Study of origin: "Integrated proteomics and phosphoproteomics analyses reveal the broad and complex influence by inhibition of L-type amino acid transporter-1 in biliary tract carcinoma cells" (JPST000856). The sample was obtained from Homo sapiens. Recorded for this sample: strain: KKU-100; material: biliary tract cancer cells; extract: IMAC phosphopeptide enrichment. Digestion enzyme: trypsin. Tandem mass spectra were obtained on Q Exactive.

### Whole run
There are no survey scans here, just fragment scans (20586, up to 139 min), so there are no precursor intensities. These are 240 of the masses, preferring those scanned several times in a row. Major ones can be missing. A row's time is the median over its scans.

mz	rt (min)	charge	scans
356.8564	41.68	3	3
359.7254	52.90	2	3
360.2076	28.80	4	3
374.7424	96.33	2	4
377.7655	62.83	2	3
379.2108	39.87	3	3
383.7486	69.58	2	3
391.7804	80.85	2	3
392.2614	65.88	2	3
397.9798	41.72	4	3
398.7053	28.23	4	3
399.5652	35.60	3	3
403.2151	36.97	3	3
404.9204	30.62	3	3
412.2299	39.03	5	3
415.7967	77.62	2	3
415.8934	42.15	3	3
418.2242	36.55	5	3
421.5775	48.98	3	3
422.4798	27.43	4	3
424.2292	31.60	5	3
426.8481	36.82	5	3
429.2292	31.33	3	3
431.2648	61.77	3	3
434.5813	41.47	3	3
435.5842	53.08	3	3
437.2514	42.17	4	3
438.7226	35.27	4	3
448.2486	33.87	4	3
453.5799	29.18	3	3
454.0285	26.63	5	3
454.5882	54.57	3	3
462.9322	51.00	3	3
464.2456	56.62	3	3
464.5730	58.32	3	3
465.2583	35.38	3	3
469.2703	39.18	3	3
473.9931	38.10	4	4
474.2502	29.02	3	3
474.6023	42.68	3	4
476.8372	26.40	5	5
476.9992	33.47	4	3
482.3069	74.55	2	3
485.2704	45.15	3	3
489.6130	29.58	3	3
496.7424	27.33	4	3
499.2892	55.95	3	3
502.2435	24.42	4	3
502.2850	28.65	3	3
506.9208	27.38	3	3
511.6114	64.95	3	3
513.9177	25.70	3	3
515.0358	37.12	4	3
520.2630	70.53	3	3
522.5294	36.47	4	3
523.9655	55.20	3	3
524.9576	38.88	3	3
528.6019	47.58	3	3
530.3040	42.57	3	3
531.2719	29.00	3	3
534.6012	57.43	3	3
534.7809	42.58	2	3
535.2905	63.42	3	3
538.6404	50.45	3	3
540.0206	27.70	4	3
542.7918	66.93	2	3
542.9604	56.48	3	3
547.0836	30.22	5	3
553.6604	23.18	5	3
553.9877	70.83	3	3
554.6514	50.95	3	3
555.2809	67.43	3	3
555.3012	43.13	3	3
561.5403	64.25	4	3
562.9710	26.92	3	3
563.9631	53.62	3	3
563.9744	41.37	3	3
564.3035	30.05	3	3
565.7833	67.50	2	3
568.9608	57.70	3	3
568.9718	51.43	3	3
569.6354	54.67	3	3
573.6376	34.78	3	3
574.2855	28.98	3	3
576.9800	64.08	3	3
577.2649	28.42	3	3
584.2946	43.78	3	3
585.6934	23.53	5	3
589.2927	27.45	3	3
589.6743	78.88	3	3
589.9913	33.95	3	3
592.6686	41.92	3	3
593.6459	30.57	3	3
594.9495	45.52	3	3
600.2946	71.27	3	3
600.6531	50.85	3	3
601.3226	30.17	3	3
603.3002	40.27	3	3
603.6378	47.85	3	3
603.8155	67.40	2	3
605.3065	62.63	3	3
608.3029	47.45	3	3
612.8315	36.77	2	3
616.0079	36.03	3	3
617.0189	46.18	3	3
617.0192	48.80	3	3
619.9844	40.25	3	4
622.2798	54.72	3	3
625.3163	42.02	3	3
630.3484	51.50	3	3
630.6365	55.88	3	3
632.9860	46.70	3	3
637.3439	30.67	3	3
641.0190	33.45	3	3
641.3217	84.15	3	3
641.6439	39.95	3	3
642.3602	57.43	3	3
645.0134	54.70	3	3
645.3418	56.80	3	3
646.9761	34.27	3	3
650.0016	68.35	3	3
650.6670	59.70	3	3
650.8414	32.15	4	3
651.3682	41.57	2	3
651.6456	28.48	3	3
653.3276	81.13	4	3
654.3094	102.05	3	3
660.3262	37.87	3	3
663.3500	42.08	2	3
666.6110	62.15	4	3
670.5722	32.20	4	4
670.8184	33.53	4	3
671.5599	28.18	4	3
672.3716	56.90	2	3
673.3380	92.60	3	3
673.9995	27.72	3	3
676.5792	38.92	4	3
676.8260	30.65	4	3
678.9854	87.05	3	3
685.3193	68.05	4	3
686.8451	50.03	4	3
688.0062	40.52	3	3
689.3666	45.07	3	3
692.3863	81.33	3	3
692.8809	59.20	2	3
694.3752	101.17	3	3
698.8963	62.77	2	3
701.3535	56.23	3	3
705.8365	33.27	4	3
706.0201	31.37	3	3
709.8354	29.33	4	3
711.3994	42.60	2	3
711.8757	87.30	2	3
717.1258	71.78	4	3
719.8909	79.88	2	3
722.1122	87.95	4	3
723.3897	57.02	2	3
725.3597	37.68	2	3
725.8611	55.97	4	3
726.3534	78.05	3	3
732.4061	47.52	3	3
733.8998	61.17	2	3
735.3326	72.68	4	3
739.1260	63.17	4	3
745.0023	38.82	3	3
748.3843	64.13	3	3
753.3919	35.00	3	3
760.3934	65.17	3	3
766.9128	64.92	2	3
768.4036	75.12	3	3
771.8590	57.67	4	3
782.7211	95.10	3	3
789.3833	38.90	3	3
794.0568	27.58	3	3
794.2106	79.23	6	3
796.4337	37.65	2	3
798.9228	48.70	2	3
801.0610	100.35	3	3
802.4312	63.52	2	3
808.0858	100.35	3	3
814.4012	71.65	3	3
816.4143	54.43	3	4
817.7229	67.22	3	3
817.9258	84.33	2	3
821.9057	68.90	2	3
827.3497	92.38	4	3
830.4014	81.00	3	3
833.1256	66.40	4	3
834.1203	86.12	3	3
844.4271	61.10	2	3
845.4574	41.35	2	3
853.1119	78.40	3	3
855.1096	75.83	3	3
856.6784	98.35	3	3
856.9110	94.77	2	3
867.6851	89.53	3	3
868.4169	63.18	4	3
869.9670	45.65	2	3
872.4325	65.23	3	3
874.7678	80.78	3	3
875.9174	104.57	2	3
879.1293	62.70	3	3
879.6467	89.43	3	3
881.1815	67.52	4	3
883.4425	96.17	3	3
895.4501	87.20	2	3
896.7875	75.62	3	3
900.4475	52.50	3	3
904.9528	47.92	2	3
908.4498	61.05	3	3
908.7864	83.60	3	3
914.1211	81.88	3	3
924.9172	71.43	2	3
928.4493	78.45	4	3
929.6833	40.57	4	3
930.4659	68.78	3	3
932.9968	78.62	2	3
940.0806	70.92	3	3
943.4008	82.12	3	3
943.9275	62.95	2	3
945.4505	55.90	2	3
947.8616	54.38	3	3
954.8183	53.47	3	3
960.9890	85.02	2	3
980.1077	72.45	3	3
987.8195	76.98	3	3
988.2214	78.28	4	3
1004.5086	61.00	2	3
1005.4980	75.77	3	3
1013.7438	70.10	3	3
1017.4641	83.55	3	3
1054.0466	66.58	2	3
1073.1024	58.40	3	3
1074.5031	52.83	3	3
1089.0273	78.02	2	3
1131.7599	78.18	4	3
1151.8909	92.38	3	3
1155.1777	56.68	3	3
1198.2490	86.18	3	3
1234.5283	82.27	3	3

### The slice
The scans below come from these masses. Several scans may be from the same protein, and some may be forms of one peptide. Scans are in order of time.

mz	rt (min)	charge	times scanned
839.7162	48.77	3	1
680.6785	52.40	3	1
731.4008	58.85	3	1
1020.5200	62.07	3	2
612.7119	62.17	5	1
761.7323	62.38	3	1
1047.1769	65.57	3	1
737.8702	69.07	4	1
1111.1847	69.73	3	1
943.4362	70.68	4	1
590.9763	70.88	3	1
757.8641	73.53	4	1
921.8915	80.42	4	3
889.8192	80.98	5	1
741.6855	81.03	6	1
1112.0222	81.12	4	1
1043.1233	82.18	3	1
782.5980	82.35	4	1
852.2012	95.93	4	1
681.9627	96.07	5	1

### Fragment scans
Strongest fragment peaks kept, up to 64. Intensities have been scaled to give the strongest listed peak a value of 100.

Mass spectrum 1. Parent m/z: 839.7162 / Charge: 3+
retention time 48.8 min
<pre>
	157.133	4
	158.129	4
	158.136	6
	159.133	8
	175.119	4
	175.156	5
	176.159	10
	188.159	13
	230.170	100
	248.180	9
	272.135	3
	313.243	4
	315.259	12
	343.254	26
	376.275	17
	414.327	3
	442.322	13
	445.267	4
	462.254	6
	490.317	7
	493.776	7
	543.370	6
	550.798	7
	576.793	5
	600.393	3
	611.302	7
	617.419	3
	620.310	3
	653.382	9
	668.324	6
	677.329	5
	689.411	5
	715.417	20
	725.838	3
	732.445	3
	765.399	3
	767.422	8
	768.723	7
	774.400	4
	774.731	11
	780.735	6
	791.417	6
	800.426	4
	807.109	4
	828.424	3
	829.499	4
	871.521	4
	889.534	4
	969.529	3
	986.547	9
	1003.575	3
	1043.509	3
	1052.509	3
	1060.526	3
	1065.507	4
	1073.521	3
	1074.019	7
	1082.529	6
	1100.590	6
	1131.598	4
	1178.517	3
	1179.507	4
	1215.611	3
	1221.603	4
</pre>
Fragment assignments: cleaved tag 230.170, a1 315.259, b1 343.254, y1 376.275, a2 414.327, b2 442.322, y2 490.317, b7++ 493.776, b3 543.370, b8++ 550.798, b4 600.393, b5 715.417, b6 871.521, b7 986.547, b8 1100.590
Interpretation: [TMT6plex]-LVTGDRN[Deamidated]NS[Phospho]SC[Carbamidomethyl]RNY[Phospho]NK[TMT6plex] [85%]
From: Gap junction alpha-1 protein (GJA1, P17302)

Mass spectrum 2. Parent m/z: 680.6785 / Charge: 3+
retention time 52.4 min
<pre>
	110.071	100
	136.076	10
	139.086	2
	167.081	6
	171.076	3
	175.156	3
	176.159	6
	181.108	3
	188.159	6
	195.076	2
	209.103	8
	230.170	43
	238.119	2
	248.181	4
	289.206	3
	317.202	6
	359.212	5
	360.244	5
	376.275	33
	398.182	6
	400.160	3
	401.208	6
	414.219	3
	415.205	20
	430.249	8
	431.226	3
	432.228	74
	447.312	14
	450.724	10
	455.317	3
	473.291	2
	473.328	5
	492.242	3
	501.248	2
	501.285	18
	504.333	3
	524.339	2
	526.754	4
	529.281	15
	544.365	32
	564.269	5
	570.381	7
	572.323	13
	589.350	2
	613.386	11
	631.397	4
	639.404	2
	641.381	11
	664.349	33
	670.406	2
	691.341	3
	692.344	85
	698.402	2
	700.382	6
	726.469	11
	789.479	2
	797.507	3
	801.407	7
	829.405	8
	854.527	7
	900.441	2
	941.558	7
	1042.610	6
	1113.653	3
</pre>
Fragment assignments: H immonium 110.071, Y immonium 136.076, HA-CO internal 181.108, HA internal 209.103, cleaved tag 230.170, a1 289.206, b1 317.202, y1 376.275, PYH internal 398.182, b2-H2O 414.219, b5++ 415.205, b2 432.228, y2 447.312, b6++ 450.724, b7-H2O++ 492.242, b7++ 501.248, a3 501.285, b3 529.281, y3 544.365, b9-H2O++ 564.269, y4-H3PO4 613.386, a4 664.349, b4 692.344, y5-H3PO4 726.469, y6-H3PO4 797.507, a5 801.407, b5 829.405, y7-H3PO4 854.527, b6 900.441, y8-H3PO4 941.558, y9-H3PO4 1042.610, y10-H3PO4 1113.653
Interpretation: [TMT6plex]-SDPYHATSGALS[Phospho]PAK[TMT6plex] [85%] or [TMT6plex]-SDPYHATS[Phospho]GALSPAK[TMT6plex] [10%]
From: Gap junction alpha-1 protein (GJA1, P17302)

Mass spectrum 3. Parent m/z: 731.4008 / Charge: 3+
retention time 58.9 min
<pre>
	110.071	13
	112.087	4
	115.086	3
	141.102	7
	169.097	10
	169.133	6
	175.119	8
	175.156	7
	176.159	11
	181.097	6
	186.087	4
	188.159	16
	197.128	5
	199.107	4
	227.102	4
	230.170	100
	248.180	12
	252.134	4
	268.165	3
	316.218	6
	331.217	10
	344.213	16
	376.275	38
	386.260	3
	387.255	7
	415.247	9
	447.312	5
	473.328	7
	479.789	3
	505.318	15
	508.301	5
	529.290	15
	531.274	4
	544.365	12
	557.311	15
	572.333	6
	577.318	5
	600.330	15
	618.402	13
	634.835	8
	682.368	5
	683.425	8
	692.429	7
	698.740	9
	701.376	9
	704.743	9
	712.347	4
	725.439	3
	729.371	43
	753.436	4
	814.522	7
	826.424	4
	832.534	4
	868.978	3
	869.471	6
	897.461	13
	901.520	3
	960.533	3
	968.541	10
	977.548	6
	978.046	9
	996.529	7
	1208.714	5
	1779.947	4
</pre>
Fragment assignments: R-NH3 immonium 112.087, cleaved tag 230.170, PAV internal 268.165, a1 316.218, b1 344.213, y1 376.275, a2 387.255, b2 415.247, y2 505.318, b3 529.290, a4 572.333, b4 600.330, y3 618.402, b11-H3PO4++ 682.368, y10-H3PO4++ 683.425, precursor-H3PO4+++ 698.740, a5 701.376, b5-NH3 712.347, b5 729.371, y5-H3PO4 814.522, b6 826.424, a7 869.471, b7 897.461, a8 968.541, b8 996.529
Interpretation: [TMT6plex]-NANAEPAVQRT[Phospho]LLEK[TMT6plex] [99%]
From: CD99 antigen (CD99, P14209)

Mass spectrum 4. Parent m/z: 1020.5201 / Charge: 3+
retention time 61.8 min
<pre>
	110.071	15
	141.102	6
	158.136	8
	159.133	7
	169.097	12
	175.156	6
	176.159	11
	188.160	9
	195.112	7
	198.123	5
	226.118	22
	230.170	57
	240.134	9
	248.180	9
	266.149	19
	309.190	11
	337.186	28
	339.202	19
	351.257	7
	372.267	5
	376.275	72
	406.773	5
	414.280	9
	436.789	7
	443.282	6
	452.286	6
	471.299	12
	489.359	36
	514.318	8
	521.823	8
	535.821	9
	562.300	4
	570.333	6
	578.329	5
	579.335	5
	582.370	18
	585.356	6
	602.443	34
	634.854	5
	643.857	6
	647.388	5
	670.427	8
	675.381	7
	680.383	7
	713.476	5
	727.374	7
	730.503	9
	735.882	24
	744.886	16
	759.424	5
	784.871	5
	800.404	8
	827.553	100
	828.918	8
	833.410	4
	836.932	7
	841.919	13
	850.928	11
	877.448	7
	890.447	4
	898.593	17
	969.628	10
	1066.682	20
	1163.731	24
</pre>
Fragment assignments: PA-CO internal 141.102, PA internal 169.097, PP internal 195.112, PQ-CO internal 198.123, PQ internal 226.118, cleaved tag 230.170, PAA internal 240.134, PPA internal 266.149, PPAA internal 337.186, PQL internal 339.202, b2++ 372.267, y1 376.275, y5++ 414.280, b3++ 436.789, PQLI internal 452.286, b4-H3PO4++ 471.299, y2 489.359, b5-H3PO4++ 535.821, PPAAPQ internal 562.300, PAAPQL internal 578.329, b6-H3PO4++ 579.335, y9++ 582.370, y3 602.443, b7-H3PO4++ 643.857, y4-NH3 713.476, y4 730.503, b9-H3PO4++ 744.886, b9-H2O++ 784.871, y5 827.553, y6 898.593, y7 969.628, y8 1066.682, y9 1163.731
Interpretation: [TMT6plex]-K[TMT6plex]RES[Phospho]ESESDET[Phospho]PPAAPQLIK[TMT6plex] [80%] or [TMT6plex]-K[TMT6plex]RES[Phospho]ESES[Phospho]DETPPAAPQLIK[TMT6plex] [15%]
From: H/ACA ribonucleoprotein complex subunit DKC1 (DKC1, O60832)

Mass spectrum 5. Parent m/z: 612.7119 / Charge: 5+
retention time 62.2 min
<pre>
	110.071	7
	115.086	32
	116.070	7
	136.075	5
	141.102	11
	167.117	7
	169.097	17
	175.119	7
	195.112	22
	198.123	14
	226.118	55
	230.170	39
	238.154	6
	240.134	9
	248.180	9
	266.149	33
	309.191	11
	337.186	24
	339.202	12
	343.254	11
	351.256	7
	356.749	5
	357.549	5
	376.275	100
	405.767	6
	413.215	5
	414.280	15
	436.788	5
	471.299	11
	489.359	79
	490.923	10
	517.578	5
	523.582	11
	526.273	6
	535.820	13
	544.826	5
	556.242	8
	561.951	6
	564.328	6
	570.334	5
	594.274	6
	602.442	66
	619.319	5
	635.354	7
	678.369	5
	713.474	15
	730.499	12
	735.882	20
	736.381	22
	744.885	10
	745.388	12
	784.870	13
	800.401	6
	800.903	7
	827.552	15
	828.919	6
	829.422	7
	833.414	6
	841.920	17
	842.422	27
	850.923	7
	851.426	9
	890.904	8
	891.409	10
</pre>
Fragment assignments: cleaved tag 230.170, PAA internal 240.134, PPA internal 266.149, PPAA internal 337.186, PQL internal 339.202, y1 376.275, y5-NH3++ 405.767, y5++ 414.280, b3++ 436.788, b4-H3PO4++ 471.299, y2 489.359, b5-H3PO4++ 535.820, b9+++ 556.242, y3 602.442, b6-H3PO4++ 619.319, y4-NH3 713.474, y4 730.499, b9-H3PO4++ 784.870, y5 827.552
Interpretation: [TMT6plex]-K[TMT6plex]RES[Phospho]ES[Phospho]ESDETPPAAPQLIK[TMT6plex] [70%] or [TMT6plex]-K[TMT6plex]RES[Phospho]ESESDET[Phospho]PPAAPQLIK[TMT6plex] [15%] or [TMT6plex]-K[TMT6plex]RES[Phospho]ESES[Phospho]DETPPAAPQLIK[TMT6plex] [10%]
From: H/ACA ribonucleoprotein complex subunit DKC1 (DKC1, O60832)

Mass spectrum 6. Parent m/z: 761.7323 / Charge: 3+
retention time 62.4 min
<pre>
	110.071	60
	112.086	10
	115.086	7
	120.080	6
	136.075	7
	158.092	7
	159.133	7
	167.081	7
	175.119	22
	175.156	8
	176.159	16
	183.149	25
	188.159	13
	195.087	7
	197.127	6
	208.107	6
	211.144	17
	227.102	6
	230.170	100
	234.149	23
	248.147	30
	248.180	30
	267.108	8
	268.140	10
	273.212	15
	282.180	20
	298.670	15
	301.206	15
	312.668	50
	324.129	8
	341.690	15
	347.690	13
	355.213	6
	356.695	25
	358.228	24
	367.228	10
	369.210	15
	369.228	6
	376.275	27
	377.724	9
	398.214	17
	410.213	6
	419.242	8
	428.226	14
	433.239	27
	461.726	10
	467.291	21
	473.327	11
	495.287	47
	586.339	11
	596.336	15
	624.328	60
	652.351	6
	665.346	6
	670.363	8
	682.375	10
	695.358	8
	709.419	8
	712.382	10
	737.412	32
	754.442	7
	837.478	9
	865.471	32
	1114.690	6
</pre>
Fragment assignments: H immonium 110.071, R-NH3 immonium 112.086, y1-NH3 158.092, y1 175.119, PL-CO internal 183.149, GH internal 195.087, PL internal 211.144, cleaved tag 230.170, b3++ 248.147, HE internal 267.108, a1 273.212, PLA internal 282.180, b1 301.206, b4++ 312.668, GHE internal 324.129, y6-H3PO4++ 356.695, b2 358.228, b5++ 369.210, y4-H3PO4 428.226, b6++ 433.239, a3 467.291, b3 495.287, a4 596.336, b4 624.328, a5 709.419, y6-H3PO4 712.382, b5 737.412, a6 837.478, b6 865.471
Interpretation: [TMT6plex]-AGHELQPLAIVDQRPSS[Phospho]R [60%] or [TMT6plex]-AGHELQPLAIVDQRPS[Phospho]SR [40%]
From: Gap junction alpha-1 protein (GJA1, P17302)

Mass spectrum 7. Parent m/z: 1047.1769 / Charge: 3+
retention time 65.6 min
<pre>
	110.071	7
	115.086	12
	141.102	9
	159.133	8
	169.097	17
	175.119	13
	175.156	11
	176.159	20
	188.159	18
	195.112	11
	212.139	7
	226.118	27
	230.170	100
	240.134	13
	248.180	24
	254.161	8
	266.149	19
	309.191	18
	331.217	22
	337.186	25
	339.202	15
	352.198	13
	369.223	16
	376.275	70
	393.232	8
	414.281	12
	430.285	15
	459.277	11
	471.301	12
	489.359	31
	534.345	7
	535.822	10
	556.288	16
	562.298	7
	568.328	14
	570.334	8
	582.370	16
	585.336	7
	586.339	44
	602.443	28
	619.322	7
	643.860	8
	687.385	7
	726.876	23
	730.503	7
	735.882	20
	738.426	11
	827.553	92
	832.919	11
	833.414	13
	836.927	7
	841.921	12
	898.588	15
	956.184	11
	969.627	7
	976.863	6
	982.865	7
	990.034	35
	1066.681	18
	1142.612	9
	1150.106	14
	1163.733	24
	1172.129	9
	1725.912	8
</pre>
Fragment assignments: cleaved tag 230.170, PAA internal 240.134, PPA internal 266.149, PPAA internal 337.186, PQL internal 339.202, y1 376.275, y5++ 414.281, b4-H3PO4++ 471.301, y2 489.359, b5-H3PO4++ 535.822, PPAAPQ internal 562.298, y9++ 582.370, y3 602.443, b6-H2O++ 619.322, b7-H3PO4++ 643.860, y4 730.503, y5 827.553, y6 898.588, y7 969.627, y8 1066.681, y9 1163.733
Interpretation: [TMT6plex]-K[TMT6plex]RES[Phospho]ESES[Phospho]DET[Phospho]PPAAPQLIK[TMT6plex] [50%] or [TMT6plex]-K[TMT6plex]RES[Phospho]ES[Phospho]ESDET[Phospho]PPAAPQLIK[TMT6plex] [25%] or [TMT6plex]-K[TMT6plex]RES[Phospho]ES[Phospho]ES[Phospho]DETPPAAPQLIK[TMT6plex] [15%]
From: H/ACA ribonucleoprotein complex subunit DKC1 (DKC1, O60832)

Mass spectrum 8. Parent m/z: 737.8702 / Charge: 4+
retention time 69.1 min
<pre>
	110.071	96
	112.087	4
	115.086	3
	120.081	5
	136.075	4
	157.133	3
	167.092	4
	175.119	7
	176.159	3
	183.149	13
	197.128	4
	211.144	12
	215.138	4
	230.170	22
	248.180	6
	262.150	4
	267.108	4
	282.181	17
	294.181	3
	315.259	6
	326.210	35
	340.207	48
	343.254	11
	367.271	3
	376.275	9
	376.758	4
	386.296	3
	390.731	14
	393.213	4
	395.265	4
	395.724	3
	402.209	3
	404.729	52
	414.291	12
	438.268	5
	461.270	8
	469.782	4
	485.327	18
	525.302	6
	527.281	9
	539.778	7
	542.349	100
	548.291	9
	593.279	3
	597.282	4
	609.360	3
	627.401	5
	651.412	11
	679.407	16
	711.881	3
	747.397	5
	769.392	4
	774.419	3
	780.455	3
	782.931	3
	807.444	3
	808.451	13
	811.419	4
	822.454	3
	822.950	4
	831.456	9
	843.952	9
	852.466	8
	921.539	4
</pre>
Fragment assignments: H immonium 110.071, R-NH3 immonium 112.087, y1 175.119, PL-CO internal 183.149, PL internal 211.144, cleaved tag 230.170, y2 262.150, HE internal 267.108, PLA internal 282.181, a1 315.259, b5++ 340.207, b1 343.254, a2 386.296, PLAI internal 395.265, b6-H2O++ 395.724, y4-H3PO4 402.209, b6++ 404.729, b2 414.291, b7++ 461.270, b3 485.327, b8++ 525.302, b4 542.349, y10-H3PO4++ 597.282, PLAIVD internal 609.360, a5 651.412, b5 679.407, a6 780.455, b6 808.451, b7 921.539
Interpretation: [TMT6plex]-LAAGHELQPLAIVDQRPSS[Phospho]RAS[Phospho]SR [40%] or [TMT6plex]-LAAGHELQPLAIVDQRPS[Phospho]SRAS[Phospho]SR [35%] or [TMT6plex]-LAAGHELQPLAIVDQRPS[Phospho]S[Phospho]RASSR [10%]
From: Gap junction alpha-1 protein (GJA1, P17302)

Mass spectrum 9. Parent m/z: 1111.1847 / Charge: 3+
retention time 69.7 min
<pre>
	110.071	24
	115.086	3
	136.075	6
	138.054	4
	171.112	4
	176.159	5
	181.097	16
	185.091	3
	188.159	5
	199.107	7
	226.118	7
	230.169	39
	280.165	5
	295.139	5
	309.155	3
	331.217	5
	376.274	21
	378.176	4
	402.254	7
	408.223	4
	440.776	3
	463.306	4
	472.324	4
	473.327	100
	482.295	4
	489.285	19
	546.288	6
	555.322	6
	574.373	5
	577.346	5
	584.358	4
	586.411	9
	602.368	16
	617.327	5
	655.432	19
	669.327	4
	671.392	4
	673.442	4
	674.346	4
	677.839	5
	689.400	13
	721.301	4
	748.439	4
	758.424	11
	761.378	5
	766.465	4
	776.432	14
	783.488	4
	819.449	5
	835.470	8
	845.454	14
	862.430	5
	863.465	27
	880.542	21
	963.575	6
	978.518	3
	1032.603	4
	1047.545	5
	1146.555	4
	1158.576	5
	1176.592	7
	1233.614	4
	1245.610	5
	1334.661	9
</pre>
Fragment assignments: H immonium 110.071, cleaved tag 230.169, y1 376.274, y2 463.306, b3 546.288, y3 577.346, b4 617.327, b5 674.346, b6 761.378, y5 819.449, b7 862.430, y8 1146.555, b10-H2O 1158.576, b10 1176.592, b11-H3PO4 1245.610
Interpretation: [TMT6plex]-MGQAGSTISNS[Phospho]HAQPFDFPDDNQNSK[TMT6plex] [45%] or [TMT6plex]-MGQAGSTIS[Phospho]NSHAQPFDFPDDNQNSK[TMT6plex] [40%]
From: Gap junction alpha-1 protein (GJA1, P17302)

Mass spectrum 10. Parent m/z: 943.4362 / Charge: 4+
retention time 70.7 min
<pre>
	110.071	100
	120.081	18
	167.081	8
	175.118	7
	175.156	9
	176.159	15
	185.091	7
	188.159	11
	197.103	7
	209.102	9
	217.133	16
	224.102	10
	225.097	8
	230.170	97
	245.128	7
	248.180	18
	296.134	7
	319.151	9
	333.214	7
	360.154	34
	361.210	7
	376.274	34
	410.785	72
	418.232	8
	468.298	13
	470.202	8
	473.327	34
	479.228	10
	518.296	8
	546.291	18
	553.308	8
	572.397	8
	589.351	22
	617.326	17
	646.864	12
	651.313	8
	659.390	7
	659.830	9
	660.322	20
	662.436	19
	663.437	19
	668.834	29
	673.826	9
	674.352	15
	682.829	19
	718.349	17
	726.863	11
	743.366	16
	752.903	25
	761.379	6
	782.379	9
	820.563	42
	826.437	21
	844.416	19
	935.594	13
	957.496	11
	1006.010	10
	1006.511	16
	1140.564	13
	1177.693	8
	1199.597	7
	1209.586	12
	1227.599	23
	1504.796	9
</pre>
Fragment assignments: H immonium 110.071, F immonium 120.081, HA internal 209.102, PF-CO internal 217.133, cleaved tag 230.170, PF internal 245.128, a1 333.214, PFD internal 360.154, b1 361.210, y1 376.274, y3++ 410.785, b2 418.232, y4++ 468.298, a3 518.296, b3 546.291, y6++ 589.351, b4 617.326, y7++ 646.864, b5 674.352, b6-H2O 743.366, y9++ 752.903, b6 761.379, y3 820.563, y10++ 826.437, b7-H2O 844.416, y4 935.594, y13++ 1006.010, y13++ isotope 1006.511, y6 1177.693, y9 1504.796
Interpretation: [TMT6plex]-MGQAGSTIS[Phospho]NS[Phospho]HAQPFDFPDDNQN[Deamidated]SK[TMT6plex]K[TMT6plex] as its M+1 isotope [90%]
From: Gap junction alpha-1 protein (GJA1, P17302)

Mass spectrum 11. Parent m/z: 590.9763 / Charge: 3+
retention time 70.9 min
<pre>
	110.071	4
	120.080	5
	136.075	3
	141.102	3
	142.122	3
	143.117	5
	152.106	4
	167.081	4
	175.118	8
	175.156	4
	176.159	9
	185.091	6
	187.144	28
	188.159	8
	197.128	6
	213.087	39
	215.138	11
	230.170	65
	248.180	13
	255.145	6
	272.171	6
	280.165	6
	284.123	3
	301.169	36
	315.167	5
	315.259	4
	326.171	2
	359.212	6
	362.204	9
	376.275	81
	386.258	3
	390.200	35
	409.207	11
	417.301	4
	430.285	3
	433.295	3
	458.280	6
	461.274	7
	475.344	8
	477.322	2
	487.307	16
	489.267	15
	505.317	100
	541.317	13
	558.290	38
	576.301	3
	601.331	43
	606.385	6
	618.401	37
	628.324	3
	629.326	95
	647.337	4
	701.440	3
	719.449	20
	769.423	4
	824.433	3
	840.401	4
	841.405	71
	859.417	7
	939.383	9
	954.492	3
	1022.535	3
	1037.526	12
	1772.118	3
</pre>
Fragment assignments: PD-CO internal 185.091, LT-CO internal 187.144, LT-H2O internal 197.128, PD internal 213.087, LT internal 215.138, cleaved tag 230.170, APD internal 284.123, PDL internal 326.171, a1 362.204, y1 376.275, b1 390.200, a2 461.274, y2-H2O 487.307, b2 489.267, y2 505.317, b3-H3PO4 558.290, y3 618.401, b4-H3PO4 629.326, y4-H2O 701.440, y4 719.449, b6-H3PO4 841.405, b6 939.383, b7-H3PO4 954.492
Interpretation: [TMT6plex]-C[Carbamidomethyl]VS[Phospho]APDLTIEK[TMT6plex] [99%]
From: E3 ubiquitin-protein ligase RNF169 (RNF169, Q8NCN4)

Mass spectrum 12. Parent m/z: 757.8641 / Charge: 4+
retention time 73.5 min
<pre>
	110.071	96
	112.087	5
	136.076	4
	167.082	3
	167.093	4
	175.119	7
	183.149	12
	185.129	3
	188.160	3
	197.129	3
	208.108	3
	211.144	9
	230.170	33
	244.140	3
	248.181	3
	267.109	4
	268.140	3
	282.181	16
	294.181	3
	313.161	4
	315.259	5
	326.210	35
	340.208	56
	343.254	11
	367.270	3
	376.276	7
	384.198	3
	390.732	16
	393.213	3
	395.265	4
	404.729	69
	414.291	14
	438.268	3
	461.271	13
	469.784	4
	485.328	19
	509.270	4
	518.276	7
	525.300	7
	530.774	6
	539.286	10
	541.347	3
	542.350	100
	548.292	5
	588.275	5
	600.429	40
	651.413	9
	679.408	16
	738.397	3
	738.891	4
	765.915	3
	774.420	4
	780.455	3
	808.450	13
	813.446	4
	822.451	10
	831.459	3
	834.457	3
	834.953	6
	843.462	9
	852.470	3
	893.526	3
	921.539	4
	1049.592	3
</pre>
Fragment assignments: H immonium 110.071, R-NH3 immonium 112.087, y1 175.119, PL-CO internal 183.149, LA internal 185.129, PL internal 211.144, cleaved tag 230.170, y2-H3PO4 244.140, HE internal 267.109, PLA internal 282.181, a1 315.259, b5++ 340.208, b1 343.254, PLAI internal 395.265, b6++ 404.729, b2 414.291, b7++ 461.271, b3 485.328, b8++ 525.300, b4 542.350, a5 651.413, b5 679.408, a6 780.455, b6 808.450, b7 921.539, b8 1049.592
Interpretation: [TMT6plex]-LAAGHELQPLAIVDQRPSS[Phospho]RAS[Phospho]S[Phospho]R [30%] or [TMT6plex]-LAAGHELQPLAIVDQRPS[Phospho]S[Phospho]RASS[Phospho]R [25%] or [TMT6plex]-LAAGHELQPLAIVDQRPS[Phospho]SRAS[Phospho]S[Phospho]R [25%] or [TMT6plex]-LAAGHELQPLAIVDQRPS[Phospho]S[Phospho]RAS[Phospho]SR [5%]
From: Gap junction alpha-1 protein (GJA1, P17302)

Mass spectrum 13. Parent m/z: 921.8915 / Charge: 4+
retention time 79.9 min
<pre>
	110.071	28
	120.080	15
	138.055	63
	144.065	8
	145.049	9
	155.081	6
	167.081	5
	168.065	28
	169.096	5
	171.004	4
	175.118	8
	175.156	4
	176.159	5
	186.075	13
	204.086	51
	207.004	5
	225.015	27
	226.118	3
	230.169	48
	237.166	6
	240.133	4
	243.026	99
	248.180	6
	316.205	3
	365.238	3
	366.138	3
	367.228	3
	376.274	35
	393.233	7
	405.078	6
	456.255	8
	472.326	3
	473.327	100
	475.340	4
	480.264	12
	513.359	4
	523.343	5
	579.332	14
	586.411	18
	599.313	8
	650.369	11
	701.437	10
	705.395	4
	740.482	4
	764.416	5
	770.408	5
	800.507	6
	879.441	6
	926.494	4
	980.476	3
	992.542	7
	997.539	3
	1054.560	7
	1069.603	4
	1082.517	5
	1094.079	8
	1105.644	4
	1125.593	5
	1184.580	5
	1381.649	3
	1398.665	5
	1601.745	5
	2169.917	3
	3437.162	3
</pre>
Fragment assignments: no assignments
Interpretation: none found

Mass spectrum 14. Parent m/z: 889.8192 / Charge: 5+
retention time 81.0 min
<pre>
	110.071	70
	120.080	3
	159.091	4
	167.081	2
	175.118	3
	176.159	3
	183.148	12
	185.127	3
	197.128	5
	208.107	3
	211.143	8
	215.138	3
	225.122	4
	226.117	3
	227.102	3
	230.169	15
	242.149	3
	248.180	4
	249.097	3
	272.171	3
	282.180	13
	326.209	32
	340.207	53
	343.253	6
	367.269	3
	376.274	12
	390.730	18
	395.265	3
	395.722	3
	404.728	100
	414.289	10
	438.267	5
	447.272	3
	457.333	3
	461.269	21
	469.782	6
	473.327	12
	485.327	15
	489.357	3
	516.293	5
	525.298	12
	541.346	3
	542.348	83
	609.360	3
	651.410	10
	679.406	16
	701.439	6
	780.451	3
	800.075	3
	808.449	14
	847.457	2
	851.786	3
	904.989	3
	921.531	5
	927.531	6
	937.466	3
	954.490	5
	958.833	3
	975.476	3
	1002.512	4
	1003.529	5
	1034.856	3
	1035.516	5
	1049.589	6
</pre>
Fragment assignments: no assignments
Interpretation: unidentified

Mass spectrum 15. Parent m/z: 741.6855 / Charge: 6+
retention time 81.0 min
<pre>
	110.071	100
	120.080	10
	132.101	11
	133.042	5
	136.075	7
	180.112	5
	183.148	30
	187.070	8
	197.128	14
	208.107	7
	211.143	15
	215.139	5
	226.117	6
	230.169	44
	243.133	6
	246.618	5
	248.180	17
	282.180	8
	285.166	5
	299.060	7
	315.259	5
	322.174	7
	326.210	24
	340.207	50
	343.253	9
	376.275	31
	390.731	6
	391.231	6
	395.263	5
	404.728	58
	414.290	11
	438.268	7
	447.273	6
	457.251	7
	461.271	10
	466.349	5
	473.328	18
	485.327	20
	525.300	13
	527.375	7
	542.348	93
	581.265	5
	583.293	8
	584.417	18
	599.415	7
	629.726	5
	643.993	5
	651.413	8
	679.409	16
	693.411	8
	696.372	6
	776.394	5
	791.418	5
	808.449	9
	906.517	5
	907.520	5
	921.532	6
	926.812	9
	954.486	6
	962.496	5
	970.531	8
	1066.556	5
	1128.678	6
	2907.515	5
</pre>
Fragment assignments: no assignments
Interpretation: none found

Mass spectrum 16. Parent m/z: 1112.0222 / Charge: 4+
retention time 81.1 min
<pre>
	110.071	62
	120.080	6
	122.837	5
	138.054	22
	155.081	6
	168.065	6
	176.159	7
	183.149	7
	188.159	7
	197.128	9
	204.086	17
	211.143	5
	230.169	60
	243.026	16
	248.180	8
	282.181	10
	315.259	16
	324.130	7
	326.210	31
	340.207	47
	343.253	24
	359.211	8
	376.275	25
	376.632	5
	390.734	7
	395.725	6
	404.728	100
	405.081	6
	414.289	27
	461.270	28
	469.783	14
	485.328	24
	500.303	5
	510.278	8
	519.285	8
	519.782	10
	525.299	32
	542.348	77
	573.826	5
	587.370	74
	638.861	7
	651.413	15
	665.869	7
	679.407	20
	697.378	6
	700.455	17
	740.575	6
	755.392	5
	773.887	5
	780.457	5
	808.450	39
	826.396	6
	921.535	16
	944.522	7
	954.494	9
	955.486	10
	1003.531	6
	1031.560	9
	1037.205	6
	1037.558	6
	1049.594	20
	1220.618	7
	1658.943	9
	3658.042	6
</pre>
Fragment assignments: no assignments
Interpretation: no confident match

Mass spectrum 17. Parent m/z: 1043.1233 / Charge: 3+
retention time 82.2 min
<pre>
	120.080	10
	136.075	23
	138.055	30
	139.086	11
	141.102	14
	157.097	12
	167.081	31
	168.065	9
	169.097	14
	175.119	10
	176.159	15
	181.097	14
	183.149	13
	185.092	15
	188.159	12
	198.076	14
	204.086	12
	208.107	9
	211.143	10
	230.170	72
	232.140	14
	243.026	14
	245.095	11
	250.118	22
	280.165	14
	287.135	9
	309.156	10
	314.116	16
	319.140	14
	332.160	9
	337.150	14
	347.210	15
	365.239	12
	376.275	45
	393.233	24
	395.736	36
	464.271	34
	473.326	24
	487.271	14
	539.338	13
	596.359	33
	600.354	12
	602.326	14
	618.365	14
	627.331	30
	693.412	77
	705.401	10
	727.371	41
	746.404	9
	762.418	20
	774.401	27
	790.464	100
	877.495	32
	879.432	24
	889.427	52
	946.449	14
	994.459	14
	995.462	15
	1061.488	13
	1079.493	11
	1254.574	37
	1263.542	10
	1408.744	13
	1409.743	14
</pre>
Fragment assignments: F immonium 120.080, Y immonium 136.075, AP-CO internal 141.102, SP-CO internal 157.097, SP-H2O internal 167.081, AP internal 169.097, PL-CO internal 183.149, SP internal 185.092, PL internal 211.143, cleaved tag 230.170, PM[Oxidation] internal 245.095, y4++ 347.210, a1 365.239, y1 376.275, b1 393.233, y5++ 395.736, b2 464.271, y2 539.338, y3 596.359, b3 627.331, y4 693.412, a4 746.404, b4 774.401, y5 790.464, y6 877.495, b5 889.427, b6 946.449
Interpretation: [TMT6plex]-YAYFN[Deamidated]GC[Carbamidomethyl]S[Phospho]S[Phospho]PTAPLSPM[Oxidation]SPPGYK[TMT6plex] [90%]
From: Gap junction alpha-1 protein (GJA1, P17302)

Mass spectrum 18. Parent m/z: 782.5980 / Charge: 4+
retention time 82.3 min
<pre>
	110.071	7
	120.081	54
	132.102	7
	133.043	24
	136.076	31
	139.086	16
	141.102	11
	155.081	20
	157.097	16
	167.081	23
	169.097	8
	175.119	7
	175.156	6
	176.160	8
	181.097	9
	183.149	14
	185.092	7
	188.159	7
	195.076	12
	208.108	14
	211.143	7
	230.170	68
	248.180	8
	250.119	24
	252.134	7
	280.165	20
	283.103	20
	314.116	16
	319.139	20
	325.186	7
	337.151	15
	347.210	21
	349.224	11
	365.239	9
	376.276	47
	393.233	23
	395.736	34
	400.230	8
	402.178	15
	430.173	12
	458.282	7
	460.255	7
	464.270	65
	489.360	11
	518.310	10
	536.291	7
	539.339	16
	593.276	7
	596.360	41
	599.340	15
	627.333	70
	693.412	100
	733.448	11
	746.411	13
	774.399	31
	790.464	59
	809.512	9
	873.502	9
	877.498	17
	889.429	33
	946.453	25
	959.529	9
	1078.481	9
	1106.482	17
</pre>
Same neutral mass as scan 17, in a different charge state and at about the same time. Shared peaks include scan 17's y1, y2, y3, y4, y4++, y5, y5++ and y6.
Fragment assignments: F immonium 120.081, C(cam) immonium 133.043, Y immonium 136.076, AP-CO internal 141.102, PG internal 155.081, SP-CO internal 157.097, SP-H2O internal 167.081, AP internal 169.097, PL-CO internal 183.149, SP internal 185.092, PL internal 211.143, cleaved tag 230.170, PPG internal 252.134, y4++ 347.210, a1 365.239, y1 376.276, b1 393.233, y5++ 395.736, b2 464.270, y2 539.339, y3 596.360, a3 599.340, b3 627.333, y4 693.412, a4 746.411, b4 774.399, y5 790.464, y6 877.498, b5 889.429, b6 946.453, a7 1078.481, b7 1106.482
Interpretation: [TMT6plex]-YAYFN[Deamidated]GC[Carbamidomethyl]S[Phospho]S[Phospho]PTAPLSPM[Oxidation]SPPGYK[TMT6plex] [90%]
From: Gap junction alpha-1 protein (GJA1, P17302)

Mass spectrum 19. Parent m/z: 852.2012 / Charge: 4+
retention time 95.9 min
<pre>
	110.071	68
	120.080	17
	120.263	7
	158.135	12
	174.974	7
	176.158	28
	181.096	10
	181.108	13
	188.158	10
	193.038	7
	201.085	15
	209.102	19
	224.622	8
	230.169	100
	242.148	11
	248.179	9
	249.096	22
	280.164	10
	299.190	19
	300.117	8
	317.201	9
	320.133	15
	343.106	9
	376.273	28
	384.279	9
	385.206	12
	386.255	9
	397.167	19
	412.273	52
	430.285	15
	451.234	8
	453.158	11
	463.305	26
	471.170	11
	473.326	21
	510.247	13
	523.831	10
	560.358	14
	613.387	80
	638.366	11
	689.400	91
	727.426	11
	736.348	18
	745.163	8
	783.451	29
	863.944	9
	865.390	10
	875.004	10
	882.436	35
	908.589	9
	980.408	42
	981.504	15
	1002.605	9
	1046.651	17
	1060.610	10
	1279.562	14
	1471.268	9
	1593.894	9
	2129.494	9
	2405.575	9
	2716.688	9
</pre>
Fragment assignments: H immonium 110.071, F immonium 120.080, HA-CO internal 181.108, AE internal 201.085, HA internal 209.102, cleaved tag 230.169, IQ internal 242.148, y1 376.273, b1 397.167, b2-H3PO4 412.273, y2 463.305, PEED internal 471.170, b2 510.247, y5++ 523.831, b4-H3PO4 638.366, y4 689.400, b4 736.348, b5 865.390, y11++ 875.004, b6-H3PO4 882.436, b6 980.408, b7-H3PO4 981.504, y5 1046.651, b9 1279.562
Interpretation: [TMT6plex]-S[Phospho]LPEEDVAEIQHAEEFLIK[TMT6plex]PESK[TMT6plex] [99%]
From: H/ACA ribonucleoprotein complex subunit DKC1 (DKC1, O60832)

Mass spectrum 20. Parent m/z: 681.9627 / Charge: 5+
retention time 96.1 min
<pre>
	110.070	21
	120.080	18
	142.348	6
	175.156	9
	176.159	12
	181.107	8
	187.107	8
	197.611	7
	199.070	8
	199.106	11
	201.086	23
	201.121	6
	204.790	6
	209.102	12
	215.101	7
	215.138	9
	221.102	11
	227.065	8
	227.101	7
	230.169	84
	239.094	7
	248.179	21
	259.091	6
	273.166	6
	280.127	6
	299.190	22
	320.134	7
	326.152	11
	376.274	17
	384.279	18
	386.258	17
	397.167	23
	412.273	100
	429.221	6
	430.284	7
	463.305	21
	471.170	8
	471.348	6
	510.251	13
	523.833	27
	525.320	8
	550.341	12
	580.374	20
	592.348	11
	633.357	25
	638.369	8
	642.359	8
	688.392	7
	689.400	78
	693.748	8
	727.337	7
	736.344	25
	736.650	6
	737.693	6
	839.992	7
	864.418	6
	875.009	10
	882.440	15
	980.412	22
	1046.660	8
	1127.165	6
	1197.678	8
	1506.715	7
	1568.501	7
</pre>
The same neutral mass as scan 19, at another charge and at about the same time. The peaks in common include that scan's b4, b6, y1, y2, y4, y5, y5++ and y11++.
Fragment assignments: H immonium 110.070, F immonium 120.080, HA-CO internal 181.107, DV-CO internal 187.107, PE-CO internal 199.106, AE internal 201.086, HA internal 209.102, DV internal 215.101, PE internal 227.101, cleaved tag 230.169, EE internal 259.091, y1 376.274, b1 397.167, b2-H3PO4 412.273, y2 463.305, PEED internal 471.170, IK[TMT6plex] internal 471.348, b2 510.251, y5++ 523.833, y6++ 580.374, y3 592.348, b4-H3PO4 638.369, y4 689.400, b4 736.344, y11++ 875.009, b6-H3PO4 882.440, b6 980.412, y5 1046.660
Interpretation: [TMT6plex]-S[Phospho]LPEEDVAEIQHAEEFLIK[TMT6plex]PESK[TMT6plex] [99%]
From: H/ACA ribonucleoprotein complex subunit DKC1 (DKC1, O60832)

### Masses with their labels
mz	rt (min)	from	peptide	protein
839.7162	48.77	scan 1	[TMT6plex]-LVTGDRN[Deamidated]NS[Phospho]SC[Carbamidomethyl]RNY[Phospho]NK[TMT6plex]	GJA1
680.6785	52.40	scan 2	[TMT6plex]-SDPYHATSGALS[Phospho]PAK[TMT6plex] (site uncertain)	GJA1
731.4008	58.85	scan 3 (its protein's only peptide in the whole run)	[TMT6plex]-NANAEPAVQRT[Phospho]LLEK[TMT6plex]	CD99 (rests on one peptide)
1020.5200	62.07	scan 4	[TMT6plex]-K[TMT6plex]RES[Phospho]ESESDET[Phospho]PPAAPQLIK[TMT6plex] (site uncertain)	DKC1
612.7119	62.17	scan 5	[TMT6plex]-K[TMT6plex]RES[Phospho]ES[Phospho]ESDETPPAAPQLIK[TMT6plex] (site uncertain)	DKC1
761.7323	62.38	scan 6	[TMT6plex]-AGHELQPLAIVDQRPSS[Phospho]R (site uncertain)	GJA1
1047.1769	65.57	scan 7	[TMT6plex]-K[TMT6plex]RES[Phospho]ESES[Phospho]DET[Phospho]PPAAPQLIK[TMT6plex] (site uncertain)	DKC1
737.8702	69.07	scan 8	[TMT6plex]-LAAGHELQPLAIVDQRPSS[Phospho]RAS[Phospho]SR (site uncertain)	GJA1
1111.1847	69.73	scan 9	[TMT6plex]-MGQAGSTISNS[Phospho]HAQPFDFPDDNQNSK[TMT6plex] (site uncertain)	GJA1
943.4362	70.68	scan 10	[TMT6plex]-MGQAGSTIS[Phospho]NS[Phospho]HAQPFDFPDDNQN[Deamidated]SK[TMT6plex]K[TMT6plex] as its M+1 isotope	GJA1
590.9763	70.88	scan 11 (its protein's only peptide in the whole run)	[TMT6plex]-C[Carbamidomethyl]VS[Phospho]APDLTIEK[TMT6plex]	RNF169 (rests on one peptide)
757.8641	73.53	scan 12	[TMT6plex]-LAAGHELQPLAIVDQRPSS[Phospho]RAS[Phospho]S[Phospho]R (site uncertain)	GJA1
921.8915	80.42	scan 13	unassigned	-
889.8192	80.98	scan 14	unassigned	-
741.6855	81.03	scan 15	unassigned	-
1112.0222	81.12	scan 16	unassigned	-
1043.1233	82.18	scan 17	[TMT6plex]-YAYFN[Deamidated]GC[Carbamidomethyl]S[Phospho]S[Phospho]PTAPLSPM[Oxidation]SPPGYK[TMT6plex]	GJA1
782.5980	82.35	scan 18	[TMT6plex]-YAYFN[Deamidated]GC[Carbamidomethyl]S[Phospho]S[Phospho]PTAPLSPM[Oxidation]SPPGYK[TMT6plex]	GJA1
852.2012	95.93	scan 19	[TMT6plex]-S[Phospho]LPEEDVAEIQHAEEFLIK[TMT6plex]PESK[TMT6plex]	DKC1
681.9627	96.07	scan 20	[TMT6plex]-S[Phospho]LPEEDVAEIQHAEEFLIK[TMT6plex]PESK[TMT6plex]	DKC1

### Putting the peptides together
- Scans 1, 2, 6, 8, 9, 10, 12, 17 and 18: 7 peptides of Gap junction alpha-1 protein (GJA1, P17302). These scans cover residues 244-258, 265-303 and 320-370 of its 382 residues.
- Scans 4, 5, 7, 19 and 20: 2 peptides of H/ACA ribonucleoprotein complex subunit DKC1 (DKC1, O60832). These scans cover residues 21-43 and 448-467 of its 514 residues.